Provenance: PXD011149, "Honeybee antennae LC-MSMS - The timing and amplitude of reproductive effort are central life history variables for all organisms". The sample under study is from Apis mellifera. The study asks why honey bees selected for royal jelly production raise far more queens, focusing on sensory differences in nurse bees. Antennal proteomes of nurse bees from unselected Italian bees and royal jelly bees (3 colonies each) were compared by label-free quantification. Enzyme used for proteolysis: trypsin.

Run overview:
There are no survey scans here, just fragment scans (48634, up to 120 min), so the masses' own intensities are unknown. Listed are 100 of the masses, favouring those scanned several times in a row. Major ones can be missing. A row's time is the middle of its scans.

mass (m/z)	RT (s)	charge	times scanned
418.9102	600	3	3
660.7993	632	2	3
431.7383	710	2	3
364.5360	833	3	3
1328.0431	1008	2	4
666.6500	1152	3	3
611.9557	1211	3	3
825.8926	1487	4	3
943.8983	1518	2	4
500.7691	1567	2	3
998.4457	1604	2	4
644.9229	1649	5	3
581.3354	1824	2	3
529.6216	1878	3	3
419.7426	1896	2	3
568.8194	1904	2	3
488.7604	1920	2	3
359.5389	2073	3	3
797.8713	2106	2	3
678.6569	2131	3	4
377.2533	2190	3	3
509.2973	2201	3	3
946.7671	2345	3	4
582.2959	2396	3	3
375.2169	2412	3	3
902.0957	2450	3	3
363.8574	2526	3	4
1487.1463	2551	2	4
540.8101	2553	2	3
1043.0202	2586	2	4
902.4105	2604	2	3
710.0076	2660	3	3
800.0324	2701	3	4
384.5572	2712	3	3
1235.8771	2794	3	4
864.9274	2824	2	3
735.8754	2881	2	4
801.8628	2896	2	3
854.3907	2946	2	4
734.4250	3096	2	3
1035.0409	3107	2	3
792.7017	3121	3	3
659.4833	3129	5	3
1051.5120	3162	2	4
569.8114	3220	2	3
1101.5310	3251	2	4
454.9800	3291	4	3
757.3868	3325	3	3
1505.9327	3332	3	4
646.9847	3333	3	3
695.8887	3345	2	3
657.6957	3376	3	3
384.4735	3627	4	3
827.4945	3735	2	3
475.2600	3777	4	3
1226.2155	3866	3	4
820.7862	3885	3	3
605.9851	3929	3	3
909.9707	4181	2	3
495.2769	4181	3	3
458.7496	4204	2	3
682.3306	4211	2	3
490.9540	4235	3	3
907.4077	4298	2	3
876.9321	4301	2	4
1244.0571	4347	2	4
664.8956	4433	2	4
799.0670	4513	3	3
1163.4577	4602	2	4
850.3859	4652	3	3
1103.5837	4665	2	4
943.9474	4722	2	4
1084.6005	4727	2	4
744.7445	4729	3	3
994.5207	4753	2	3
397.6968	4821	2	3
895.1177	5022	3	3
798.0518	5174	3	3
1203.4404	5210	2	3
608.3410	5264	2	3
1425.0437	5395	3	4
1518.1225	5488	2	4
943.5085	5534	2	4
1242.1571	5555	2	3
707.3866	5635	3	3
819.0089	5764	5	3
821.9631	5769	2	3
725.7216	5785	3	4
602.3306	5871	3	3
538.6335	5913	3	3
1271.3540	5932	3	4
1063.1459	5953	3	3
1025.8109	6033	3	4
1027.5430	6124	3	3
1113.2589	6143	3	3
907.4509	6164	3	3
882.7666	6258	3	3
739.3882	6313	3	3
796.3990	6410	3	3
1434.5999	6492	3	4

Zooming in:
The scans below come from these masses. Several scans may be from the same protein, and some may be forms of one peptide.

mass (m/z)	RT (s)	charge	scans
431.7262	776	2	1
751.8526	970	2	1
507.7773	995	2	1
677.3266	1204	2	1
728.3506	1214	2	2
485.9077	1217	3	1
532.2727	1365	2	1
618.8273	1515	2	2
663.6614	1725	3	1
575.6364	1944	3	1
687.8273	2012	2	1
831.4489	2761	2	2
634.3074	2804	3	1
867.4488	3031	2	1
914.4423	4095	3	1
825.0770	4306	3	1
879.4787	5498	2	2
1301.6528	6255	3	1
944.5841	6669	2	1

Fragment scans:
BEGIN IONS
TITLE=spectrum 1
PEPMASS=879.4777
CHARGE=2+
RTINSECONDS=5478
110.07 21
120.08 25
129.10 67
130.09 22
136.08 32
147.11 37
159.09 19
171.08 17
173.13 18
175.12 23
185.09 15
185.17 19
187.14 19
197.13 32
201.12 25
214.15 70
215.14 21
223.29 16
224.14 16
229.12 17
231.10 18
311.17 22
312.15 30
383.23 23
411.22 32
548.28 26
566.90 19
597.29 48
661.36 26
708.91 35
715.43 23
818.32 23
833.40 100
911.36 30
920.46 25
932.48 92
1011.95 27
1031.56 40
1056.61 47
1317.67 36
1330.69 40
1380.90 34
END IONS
Candidate peptides:
* QISVADIVVGDIC[Carbamidomethyl]QIK (strong)
Fragment matches: 129.10 y1-H2O, 130.09 y1-NH3, 147.11 y1, 173.13 internal IS-CO, 201.12 internal IS, 214.15 a2, 224.14 b2-H2O, 229.12 internal DI, 311.17 b3-H2O, 312.15 b3-NH3, 411.22 b4-NH3, 548.28 y4, 597.29 b6-NH3, 661.36 y5, 833.40 y7, 932.48 y8, 1031.56 y9, 1330.69 y12

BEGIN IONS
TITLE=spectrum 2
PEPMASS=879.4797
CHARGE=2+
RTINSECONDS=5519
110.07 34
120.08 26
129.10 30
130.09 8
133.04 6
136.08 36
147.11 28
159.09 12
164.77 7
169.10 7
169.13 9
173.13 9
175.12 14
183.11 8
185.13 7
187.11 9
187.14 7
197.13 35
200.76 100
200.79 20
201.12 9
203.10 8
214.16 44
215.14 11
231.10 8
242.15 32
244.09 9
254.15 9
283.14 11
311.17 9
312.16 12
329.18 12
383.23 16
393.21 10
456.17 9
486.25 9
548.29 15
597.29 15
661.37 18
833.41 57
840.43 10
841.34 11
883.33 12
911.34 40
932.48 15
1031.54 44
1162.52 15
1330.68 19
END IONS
Same precursor as scan 1. The peaks in common include scan 1's y1, y4, y5, y7, y8, y9 and y12.
Candidate peptides:
* QISVADIVVGDIC[Carbamidomethyl]QIK (very strong)
Fragment matches: 129.10 y1-H2O, 130.09 y1-NH3, 133.04 Imm-C(cam), 147.11 y1, 214.16 a2, 242.15 b2, 311.17 b3-H2O, 312.16 b3-NH3, 329.18 b3, 548.29 y4, 597.29 b6-NH3, 661.37 y5, 833.41 y7, 932.48 y8, 1031.54 y9, 1330.68 y12

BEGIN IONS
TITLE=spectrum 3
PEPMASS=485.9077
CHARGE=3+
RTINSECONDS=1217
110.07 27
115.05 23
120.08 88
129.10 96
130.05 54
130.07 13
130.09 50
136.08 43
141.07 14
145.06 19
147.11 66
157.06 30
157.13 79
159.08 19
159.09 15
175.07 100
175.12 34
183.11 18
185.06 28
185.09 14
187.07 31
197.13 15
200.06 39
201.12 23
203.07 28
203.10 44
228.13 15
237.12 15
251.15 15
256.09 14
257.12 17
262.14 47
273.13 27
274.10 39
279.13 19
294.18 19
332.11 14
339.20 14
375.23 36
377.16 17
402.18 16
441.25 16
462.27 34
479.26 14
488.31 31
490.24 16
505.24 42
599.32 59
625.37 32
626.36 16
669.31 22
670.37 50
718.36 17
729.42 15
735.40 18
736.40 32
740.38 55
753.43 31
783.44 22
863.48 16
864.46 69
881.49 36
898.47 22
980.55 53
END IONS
Candidate peptides:
* DSSGEVQQHLLDK (very strong)
Fragment matches: 110.07 Imm-H, 129.10 y1-H2O, 130.09 y1-NH3, 147.11 y1, 175.07 a2, 185.06 b2-H2O, 203.07 b2, 256.09 internal SGE-H2O, 262.14 y2, 274.10 internal SGE, 375.23 y3, 441.25 y7 2+, 488.31 y4, 625.37 y5, 736.40 y6-NH3, 753.43 y6, 863.48 y7-H2O, 864.46 y7-NH3, 881.49 y7, 980.55 y8

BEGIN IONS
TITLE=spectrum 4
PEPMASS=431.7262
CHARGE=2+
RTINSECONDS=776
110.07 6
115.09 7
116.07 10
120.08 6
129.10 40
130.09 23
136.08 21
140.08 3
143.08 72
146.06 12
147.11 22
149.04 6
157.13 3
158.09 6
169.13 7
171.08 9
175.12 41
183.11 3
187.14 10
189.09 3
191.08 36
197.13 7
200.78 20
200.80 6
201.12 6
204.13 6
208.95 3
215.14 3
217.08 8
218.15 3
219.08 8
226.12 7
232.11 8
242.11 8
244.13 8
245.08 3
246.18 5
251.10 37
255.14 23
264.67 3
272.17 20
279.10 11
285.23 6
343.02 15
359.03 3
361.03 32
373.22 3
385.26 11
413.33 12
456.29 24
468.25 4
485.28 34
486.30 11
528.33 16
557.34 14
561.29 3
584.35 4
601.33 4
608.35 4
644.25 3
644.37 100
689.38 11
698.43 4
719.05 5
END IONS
Candidate peptides:
* SMSTAIPR (very strong)
Fragment matches: 158.09 y1-NH3, 175.12 y1, 191.08 a2, 219.08 b2, 255.14 y2-NH3, 272.17 y2, 385.26 y3, 456.29 y4, 557.34 y5, 644.37 y6

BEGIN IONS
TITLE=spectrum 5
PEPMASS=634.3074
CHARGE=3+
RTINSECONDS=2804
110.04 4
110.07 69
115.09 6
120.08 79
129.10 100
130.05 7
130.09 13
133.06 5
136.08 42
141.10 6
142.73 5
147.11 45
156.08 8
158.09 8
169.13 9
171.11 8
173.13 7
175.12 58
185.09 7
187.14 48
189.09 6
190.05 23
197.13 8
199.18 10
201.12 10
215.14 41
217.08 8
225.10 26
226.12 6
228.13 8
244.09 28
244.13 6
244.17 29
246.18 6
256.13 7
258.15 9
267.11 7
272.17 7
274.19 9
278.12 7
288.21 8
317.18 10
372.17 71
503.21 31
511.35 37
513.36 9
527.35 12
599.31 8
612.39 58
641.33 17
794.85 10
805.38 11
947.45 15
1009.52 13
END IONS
Candidate peptides: not identified

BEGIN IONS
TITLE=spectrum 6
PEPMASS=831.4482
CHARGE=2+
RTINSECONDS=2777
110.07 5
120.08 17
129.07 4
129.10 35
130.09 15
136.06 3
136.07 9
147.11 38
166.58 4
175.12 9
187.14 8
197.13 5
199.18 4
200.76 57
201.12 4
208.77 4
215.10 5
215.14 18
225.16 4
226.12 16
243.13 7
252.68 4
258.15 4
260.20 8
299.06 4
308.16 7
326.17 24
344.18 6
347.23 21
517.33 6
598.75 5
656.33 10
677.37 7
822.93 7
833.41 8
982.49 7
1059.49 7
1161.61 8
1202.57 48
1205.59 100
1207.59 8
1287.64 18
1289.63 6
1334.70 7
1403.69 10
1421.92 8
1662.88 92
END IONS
Candidate peptides:
* [Acetyl]-ATIDGRPTQYGISLK (very strong)
Fragment matches: 129.10 y1-H2O, 130.09 y1-NH3, 136.07 Imm-Y, 147.11 y1, 215.10 b2, 260.20 y2, 347.23 y3, 517.33 y5, 656.33 b6, 822.93 parent-NH3 2+, 982.49 b9, 1202.57 b11, 1334.70 y12

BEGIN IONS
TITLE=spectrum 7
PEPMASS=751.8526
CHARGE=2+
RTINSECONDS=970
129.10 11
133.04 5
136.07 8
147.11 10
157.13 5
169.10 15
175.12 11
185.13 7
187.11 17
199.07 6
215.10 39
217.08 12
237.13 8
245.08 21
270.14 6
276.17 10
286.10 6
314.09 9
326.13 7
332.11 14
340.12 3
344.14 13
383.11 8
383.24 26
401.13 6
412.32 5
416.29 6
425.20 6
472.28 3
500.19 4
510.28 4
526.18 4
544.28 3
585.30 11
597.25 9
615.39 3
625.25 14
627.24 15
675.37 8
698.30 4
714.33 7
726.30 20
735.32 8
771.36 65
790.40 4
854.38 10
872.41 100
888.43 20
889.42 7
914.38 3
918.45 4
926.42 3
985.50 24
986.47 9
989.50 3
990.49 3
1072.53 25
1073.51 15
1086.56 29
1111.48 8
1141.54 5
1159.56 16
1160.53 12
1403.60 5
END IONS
Candidate peptides:
* VDESSLTGESDHVK (very strong)
Fragment matches: 129.10 y1-H2O, 147.11 y1, 187.11 a2, 199.07 internal ES-H2O, 215.10 b2, 217.08 internal ES, 237.13 internal HV, 245.08 internal DE, 326.13 b3-H2O, 332.11 internal DES, 344.14 b3, 383.24 y3, 500.19 b5-H2O, 585.30 y5, 771.36 y7, 872.41 y8, 985.50 y9, 1072.53 y10, 1141.54 y11-H2O, 1159.56 y11

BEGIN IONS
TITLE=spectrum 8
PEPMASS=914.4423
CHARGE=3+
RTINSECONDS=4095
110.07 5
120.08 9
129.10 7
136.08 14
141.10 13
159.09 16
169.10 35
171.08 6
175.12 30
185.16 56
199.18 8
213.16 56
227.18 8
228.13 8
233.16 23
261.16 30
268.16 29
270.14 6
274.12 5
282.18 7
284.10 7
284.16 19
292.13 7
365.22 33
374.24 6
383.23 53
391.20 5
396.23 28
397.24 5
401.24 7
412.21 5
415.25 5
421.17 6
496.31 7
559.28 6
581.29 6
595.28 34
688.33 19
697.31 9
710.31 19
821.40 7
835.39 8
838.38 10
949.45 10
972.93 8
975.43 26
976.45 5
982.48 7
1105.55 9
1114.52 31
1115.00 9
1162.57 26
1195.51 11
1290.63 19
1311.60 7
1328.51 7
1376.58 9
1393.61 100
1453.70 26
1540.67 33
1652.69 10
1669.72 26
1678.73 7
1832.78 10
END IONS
Candidate peptides:
* IVSTIPAVQYEFPTGYHQDFGSER (very strong)
Fragment matches: 110.07 Imm-H, 120.08 Imm-F, 136.08 Imm-Y, 141.10 internal PA-CO, 169.10 internal PA, 175.12 y1, 185.16 a2, 213.16 b2, 228.13 internal VQ, 268.16 internal PAV, 282.18 b3-H2O, 292.13 internal QY, 383.23 b4-H2O, 391.20 y3, 396.23 internal PAVQ, 401.24 b4, 421.17 internal QYE, 496.31 b5-H2O, 595.28 y5, 688.33 internal PAVQYE, 697.31 y12 2+, 710.31 y6, 838.38 y7, 975.43 y8, 1114.52 y19 2+, 1195.51 y10, 1376.58 y12-NH3, 1393.61 y12, 1540.67 y13, 1652.69 y14-NH3, 1669.72 y14, 1832.78 y15

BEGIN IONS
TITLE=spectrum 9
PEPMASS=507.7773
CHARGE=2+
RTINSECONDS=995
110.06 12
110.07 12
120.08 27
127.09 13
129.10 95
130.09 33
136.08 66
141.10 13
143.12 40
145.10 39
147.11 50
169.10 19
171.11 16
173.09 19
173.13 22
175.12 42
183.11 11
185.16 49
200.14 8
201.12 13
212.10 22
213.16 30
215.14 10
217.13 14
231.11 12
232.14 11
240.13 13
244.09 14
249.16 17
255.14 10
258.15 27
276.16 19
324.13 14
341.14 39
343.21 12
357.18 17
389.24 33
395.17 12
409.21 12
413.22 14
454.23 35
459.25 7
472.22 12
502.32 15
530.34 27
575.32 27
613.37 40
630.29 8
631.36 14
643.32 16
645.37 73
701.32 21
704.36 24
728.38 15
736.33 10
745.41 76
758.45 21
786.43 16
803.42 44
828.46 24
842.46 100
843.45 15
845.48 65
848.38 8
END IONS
Candidate peptides:
* ATPNEILEK (very strong)
Fragment matches: 129.10 y1-H2O, 130.09 y1-NH3, 145.10 a2, 147.11 y1, 173.09 b2, 258.15 y2-H2O, 276.16 y2, 341.14 internal PNE, 357.18 internal NEI, 389.24 y3, 413.22 y7-NH3 2+, 454.23 internal PNEI, 502.32 y4, 631.36 y5, 728.38 y6-NH3, 745.41 y6, 842.46 y7

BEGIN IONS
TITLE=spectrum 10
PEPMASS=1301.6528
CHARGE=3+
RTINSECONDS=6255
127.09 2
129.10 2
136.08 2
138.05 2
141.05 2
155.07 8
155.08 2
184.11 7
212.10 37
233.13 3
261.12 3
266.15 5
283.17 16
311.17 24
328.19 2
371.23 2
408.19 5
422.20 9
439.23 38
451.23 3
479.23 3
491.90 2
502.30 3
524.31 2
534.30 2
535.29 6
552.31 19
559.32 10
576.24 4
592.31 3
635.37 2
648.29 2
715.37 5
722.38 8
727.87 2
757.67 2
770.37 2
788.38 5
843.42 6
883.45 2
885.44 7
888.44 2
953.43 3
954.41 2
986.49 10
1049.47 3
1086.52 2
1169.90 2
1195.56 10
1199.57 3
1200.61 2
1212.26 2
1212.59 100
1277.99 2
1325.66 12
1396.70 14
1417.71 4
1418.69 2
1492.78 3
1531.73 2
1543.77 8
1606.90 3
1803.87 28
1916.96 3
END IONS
Candidate peptides: no reliable match

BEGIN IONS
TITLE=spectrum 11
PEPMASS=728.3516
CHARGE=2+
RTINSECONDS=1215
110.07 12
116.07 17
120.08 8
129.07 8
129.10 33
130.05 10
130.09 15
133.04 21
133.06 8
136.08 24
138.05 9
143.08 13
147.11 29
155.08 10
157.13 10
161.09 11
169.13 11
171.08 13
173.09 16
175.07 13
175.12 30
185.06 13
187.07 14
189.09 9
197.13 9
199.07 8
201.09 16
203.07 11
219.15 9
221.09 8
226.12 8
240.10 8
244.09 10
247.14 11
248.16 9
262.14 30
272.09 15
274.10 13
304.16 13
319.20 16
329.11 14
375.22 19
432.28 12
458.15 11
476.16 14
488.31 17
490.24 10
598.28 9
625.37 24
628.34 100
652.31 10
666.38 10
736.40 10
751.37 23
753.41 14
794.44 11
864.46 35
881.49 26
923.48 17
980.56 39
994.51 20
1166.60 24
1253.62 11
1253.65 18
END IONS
Same neutral mass as scan 3, at another charge and at about the same time. The peaks in common include scan 3's y1, y2, y3, y4, y5, y6, y7 and y8.
Candidate peptides:
* DSSGEVQQHLLDK (strong)
Fragment matches: 110.07 Imm-H, 129.10 y1-H2O, 130.09 y1-NH3, 147.11 y1, 175.07 a2, 185.06 b2-H2O, 203.07 b2, 262.14 y2, 272.09 b3-H2O, 274.10 internal SGE, 329.11 b4-H2O, 375.22 y3, 458.15 b5-H2O, 476.16 b5, 488.31 y4, 625.37 y5, 736.40 y6-NH3, 753.41 y6, 864.46 y7-NH3, 881.49 y7, 980.56 y8, 1166.60 y10, 1253.65 y11

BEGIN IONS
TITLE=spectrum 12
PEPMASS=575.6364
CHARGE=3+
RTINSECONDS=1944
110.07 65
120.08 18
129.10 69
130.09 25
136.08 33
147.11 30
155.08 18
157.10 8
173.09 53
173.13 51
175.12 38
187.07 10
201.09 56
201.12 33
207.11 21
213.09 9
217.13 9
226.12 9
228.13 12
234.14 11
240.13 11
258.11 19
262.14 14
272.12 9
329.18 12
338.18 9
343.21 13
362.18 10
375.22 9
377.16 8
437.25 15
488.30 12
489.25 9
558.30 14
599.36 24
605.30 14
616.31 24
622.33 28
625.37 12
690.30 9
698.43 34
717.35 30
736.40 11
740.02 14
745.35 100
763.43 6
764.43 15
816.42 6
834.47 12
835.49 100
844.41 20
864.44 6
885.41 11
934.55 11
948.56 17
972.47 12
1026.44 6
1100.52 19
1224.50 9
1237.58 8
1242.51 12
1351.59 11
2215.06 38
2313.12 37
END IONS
Against scan 3, this peptide measures about 269.19 Da heavier. Shared peaks include scan 3's y1, y2, y3, y4 and y5.
Candidate peptides:
* IRDSSGEVQQHLLDK (very strong)
Fragment matches: 110.07 Imm-H, 129.10 y1-H2O, 130.09 y1-NH3, 147.11 y1, 262.14 y2, 375.22 y3, 488.30 y4, 616.31 b6, 625.37 y5, 717.35 a7, 736.40 y6-NH3, 745.35 b7, 816.42 a8, 844.41 b8, 864.44 y7-NH3, 972.47 b9, 1100.52 b10, 1237.58 b11

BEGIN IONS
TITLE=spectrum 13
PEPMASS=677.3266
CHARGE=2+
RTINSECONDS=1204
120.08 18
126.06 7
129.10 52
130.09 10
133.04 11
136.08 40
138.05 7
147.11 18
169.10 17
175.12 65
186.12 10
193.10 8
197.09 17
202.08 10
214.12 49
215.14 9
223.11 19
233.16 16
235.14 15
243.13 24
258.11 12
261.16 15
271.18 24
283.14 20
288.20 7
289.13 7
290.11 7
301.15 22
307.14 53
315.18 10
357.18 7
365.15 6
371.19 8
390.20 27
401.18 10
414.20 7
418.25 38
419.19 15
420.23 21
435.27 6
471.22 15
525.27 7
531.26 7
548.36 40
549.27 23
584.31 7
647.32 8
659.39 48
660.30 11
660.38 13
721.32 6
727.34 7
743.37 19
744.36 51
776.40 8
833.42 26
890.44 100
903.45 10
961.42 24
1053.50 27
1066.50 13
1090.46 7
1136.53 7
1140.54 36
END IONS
Candidate peptides:
* VNSYGGVQEIC[Carbamidomethyl]K (very strong)
Fragment matches: 129.10 y1-H2O, 130.09 y1-NH3, 133.04 Imm-C(cam), 136.08 Imm-Y, 147.11 y1, 186.12 a2, 197.09 b2-NH3, 202.08 internal NS, 214.12 b2, 215.14 internal EI-CO, 243.13 internal EI, 258.11 internal QE, 283.14 b3-H2O, 289.13 y2-H2O, 301.15 b3, 307.14 y2, 357.18 internal VQE, 365.15 internal NSY, 371.19 internal QEI, 414.20 internal GVQE, 420.23 y3, 531.26 y4-H2O, 549.27 y4, 660.30 b7-NH3, 776.40 y6, 833.42 y7, 890.44 y8, 1053.50 y9, 1140.54 y10

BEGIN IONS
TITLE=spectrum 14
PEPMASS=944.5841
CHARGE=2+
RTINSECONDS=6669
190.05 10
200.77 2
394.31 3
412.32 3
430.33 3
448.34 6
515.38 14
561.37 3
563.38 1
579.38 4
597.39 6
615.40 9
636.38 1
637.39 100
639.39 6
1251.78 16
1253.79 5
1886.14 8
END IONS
Candidate peptides: not identified

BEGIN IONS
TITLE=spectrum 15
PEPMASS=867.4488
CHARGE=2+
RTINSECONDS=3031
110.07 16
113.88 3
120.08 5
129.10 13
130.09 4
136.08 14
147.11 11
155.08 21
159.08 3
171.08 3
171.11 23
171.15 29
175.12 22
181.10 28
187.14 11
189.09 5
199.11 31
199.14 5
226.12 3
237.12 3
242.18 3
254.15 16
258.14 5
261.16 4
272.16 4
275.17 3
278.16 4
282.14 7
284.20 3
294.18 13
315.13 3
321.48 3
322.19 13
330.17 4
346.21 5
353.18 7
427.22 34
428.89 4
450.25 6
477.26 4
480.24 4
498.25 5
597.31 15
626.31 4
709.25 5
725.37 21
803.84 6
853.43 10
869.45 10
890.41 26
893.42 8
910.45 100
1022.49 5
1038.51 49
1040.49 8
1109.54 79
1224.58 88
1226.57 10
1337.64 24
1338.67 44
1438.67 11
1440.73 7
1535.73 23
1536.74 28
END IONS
Candidate peptides:
* VVPTIDAQGQQFQFR (very strong)
Fragment matches: 120.08 Imm-F, 171.11 internal PT-CO, 171.15 a2, 175.12 y1, 181.10 internal PT-H2O, 199.11 internal PT, 199.14 b2, 315.13 internal DAQ, 322.19 y2, 427.22 internal PTID, 450.25 y3, 498.25 internal PTIDA, 597.31 y4, 626.31 internal PTIDAQ, 725.37 y5, 853.43 y6, 893.42 y7-NH3, 910.45 y7, 1038.51 y8, 1109.54 y9, 1224.58 y10, 1337.64 y11

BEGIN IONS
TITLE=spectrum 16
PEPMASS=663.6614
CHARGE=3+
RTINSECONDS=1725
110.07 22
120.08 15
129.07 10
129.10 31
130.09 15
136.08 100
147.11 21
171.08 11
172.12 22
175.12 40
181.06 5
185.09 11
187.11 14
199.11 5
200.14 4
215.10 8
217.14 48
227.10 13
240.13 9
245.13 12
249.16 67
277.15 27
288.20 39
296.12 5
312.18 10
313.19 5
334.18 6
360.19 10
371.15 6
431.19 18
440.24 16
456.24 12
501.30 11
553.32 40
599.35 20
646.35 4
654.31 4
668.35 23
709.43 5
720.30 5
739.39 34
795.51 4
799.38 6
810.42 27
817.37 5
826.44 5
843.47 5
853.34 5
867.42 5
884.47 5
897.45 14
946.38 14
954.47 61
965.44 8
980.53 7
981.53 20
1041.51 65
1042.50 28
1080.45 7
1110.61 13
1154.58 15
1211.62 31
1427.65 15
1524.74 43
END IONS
Candidate peptides:
* LYTSPSEGLSGSAADIQHR (very strong)
Fragment matches: 110.07 Imm-H, 136.08 Imm-Y, 175.12 y1, 185.09 internal SP, 249.16 a2, 277.15 b2, 312.18 y2, 360.19 b3-H2O, 371.15 internal PSEG, 440.24 y3, 553.32 y4, 668.35 y5, 739.39 y6, 810.42 y7, 817.37 b8-H2O, 897.45 y8, 954.47 y9, 1041.51 y10, 1154.58 y11, 1211.62 y12, 1524.74 y15

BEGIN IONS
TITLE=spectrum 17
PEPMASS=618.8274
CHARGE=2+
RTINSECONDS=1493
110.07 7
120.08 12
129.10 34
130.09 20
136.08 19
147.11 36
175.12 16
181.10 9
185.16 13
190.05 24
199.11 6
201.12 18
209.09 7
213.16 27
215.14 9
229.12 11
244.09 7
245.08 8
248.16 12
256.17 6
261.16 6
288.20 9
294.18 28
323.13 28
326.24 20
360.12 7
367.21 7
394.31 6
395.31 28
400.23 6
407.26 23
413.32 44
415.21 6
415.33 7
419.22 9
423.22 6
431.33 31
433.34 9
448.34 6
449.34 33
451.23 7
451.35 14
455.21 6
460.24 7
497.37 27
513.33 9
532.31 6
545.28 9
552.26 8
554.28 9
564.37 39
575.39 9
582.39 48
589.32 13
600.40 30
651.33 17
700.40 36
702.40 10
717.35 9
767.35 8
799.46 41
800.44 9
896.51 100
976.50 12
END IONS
Candidate peptides:
* EPNPPIDEVVK (very strong)
Fragment matches: 129.10 y1-H2O, 130.09 y1-NH3, 147.11 y1, 199.11 a2, 209.09 b2-H2O, 323.13 b3-H2O, 400.23 y7 2+, 423.22 internal PPID, 455.21 internal PIDE, 552.26 internal PPIDE, 554.28 internal PIDEV, 589.32 y5, 651.33 internal PPIDEV, 702.40 y6, 799.46 y7, 896.51 y8

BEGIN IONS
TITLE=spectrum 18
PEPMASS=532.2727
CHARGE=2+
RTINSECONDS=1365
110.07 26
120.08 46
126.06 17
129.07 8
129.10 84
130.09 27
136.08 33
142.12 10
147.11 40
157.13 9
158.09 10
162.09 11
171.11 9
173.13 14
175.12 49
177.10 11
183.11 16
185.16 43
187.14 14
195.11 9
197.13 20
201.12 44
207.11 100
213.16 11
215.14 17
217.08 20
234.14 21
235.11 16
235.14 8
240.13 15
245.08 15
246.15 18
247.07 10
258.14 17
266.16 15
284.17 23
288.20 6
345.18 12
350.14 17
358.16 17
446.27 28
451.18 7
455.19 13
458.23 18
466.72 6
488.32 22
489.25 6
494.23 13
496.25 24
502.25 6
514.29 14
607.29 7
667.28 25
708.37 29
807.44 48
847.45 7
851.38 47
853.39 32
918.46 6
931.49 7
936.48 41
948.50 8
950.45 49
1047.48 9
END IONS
Candidate peptides:
* IVDELMESK (very strong)
Fragment matches: 129.10 y1-H2O, 130.09 y1-NH3, 147.11 y1, 185.16 a2, 213.16 b2, 234.14 y2, 345.18 y3-H2O, 466.72 y8-H2O 2+, 494.23 y4, 851.38 y7, 950.45 y8
Likely co-fragmented peptide: SFDTPPPPMEPDHK (3+, m/z 532.25): 235.11 b2, 284.17 y2, 350.14 b3, 451.18 b4, 496.25 y4, 853.39 y7, 1047.48 y9

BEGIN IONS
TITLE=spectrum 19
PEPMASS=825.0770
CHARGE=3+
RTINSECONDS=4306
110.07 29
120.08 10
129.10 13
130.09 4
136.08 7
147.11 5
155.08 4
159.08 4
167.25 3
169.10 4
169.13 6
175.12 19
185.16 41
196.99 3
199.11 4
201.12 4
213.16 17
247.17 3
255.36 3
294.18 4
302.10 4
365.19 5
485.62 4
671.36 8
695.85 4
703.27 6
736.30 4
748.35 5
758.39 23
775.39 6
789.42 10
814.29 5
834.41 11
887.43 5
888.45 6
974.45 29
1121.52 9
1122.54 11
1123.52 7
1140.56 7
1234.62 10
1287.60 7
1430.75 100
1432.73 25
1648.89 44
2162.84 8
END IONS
Candidate peptides:
* VIQSDAEYHPVLFSESPWNVR (strong)
Fragment matches: 110.07 Imm-H, 120.08 Imm-F, 136.08 Imm-Y, 175.12 y1, 185.16 a2, 213.16 b2, 671.36 y5, 758.39 y6, 775.39 y13-H2O 2+, 887.43 y7, 974.45 y8, 1121.52 y9, 1234.62 y10, 1430.75 y12

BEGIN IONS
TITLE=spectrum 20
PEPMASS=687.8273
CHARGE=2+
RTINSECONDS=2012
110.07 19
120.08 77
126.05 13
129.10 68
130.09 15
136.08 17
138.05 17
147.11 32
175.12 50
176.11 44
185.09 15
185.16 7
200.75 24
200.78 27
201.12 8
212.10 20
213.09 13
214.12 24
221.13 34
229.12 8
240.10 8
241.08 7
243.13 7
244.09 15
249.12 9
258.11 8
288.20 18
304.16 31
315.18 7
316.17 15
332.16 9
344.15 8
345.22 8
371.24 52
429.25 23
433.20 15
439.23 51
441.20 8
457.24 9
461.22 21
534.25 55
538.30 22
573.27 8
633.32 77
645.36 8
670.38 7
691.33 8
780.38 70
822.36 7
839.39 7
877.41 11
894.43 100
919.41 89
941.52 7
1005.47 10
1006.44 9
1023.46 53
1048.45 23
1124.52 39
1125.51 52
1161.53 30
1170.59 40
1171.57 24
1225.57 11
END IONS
Candidate peptides:
* NVIEPMAC[Carbamidomethyl]DGLR (very strong)
Fragment matches: 175.12 y1, 214.12 b2, 288.20 y2, 345.22 y3, 691.33 y6, 822.36 y7, 919.41 y8, 1048.45 y9, 1161.53 y10
Likely co-fragmented peptide: FTTENFVTEER (2+, m/z 686.82): 249.12 b2, 304.16 y2, 433.20 y3, 534.25 y4, 633.32 y5, 839.39 b7, 894.43 y7, 1124.52 y9, 1225.57 y10

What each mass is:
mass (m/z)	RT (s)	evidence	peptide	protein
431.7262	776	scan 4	SMSTAIPR	Calcium-transporting ATPase (A0A7M7MM31)
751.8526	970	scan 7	VDESSLTGESDHVK	Calcium-transporting ATPase (A0A7M7MM31)
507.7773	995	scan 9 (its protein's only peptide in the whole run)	ATPNEILEK	Ceramide synthase 6 (A0A7M7MX52) (rests on one peptide)
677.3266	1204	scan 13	VNSYGGVQEIC[Carbamidomethyl]K	Calcium-transporting ATPase (A0A7M7MM31)
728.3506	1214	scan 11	DSSGEVQQHLLDK	Calcium-transporting ATPase (A0A7M7MM31)
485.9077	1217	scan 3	DSSGEVQQHLLDK	Calcium-transporting ATPase (A0A7M7MM31)
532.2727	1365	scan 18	IVDELMESK	Protein sly1 homolog (A0A7M7H2G3)
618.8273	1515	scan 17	EPNPPIDEVVK	Importin subunit alpha (A0A7M7TEY1)
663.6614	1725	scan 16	LYTSPSEGLSGSAADIQHR	Calcium-transporting ATPase (A0A7M7MM31)
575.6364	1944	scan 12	IRDSSGEVQQHLLDK	Calcium-transporting ATPase (A0A7M7MM31)
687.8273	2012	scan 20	NVIEPMAC[Carbamidomethyl]DGLR	Calcium-transporting ATPase (A0A7M7MM31)
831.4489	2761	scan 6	[Acetyl]-ATIDGRPTQYGISLK	Calcium-transporting ATPase (A0A7M7MM31)
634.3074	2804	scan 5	unlabelled	-
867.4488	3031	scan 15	VVPTIDAQGQQFQFR	Importin subunit alpha (A0A7M7TEY1)
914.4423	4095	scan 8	IVSTIPAVQYEFPTGYHQDFGSER	Actin-like protein 6B (A0A7M7R975)
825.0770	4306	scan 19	VIQSDAEYHPVLFSESPWNVR	Actin-like protein 6B (A0A7M7R975)
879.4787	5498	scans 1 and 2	QISVADIVVGDIC[Carbamidomethyl]QIK	Calcium-transporting ATPase (A0A7M7MM31)
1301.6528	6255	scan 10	unlabelled	-
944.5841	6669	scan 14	unlabelled	-

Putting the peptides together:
- Scans 1, 2, 3, 4, 6, 7, 11, 12, 13, 16 and 20: 9 peptides of Calcium-transporting ATPase (LOC551261, A0A7M7MM31). These scans cover residues 2-16, 33-44, 46-64, 181-196, 215-228, 551-558, 602-613 and 719-733 of its 1253 residues.
- Scans 8 and 19: 2 peptides of Actin-like protein 6B (LOC552824, A0A7M7R975). These scans cover residues 118-138 and 286-309 of its 440 residues.
- Scans 15 and 17: 2 peptides of Importin subunit alpha (409543, A0A7M7TEY1). These scans cover residues 104-114 and 502-516 of its 530 residues.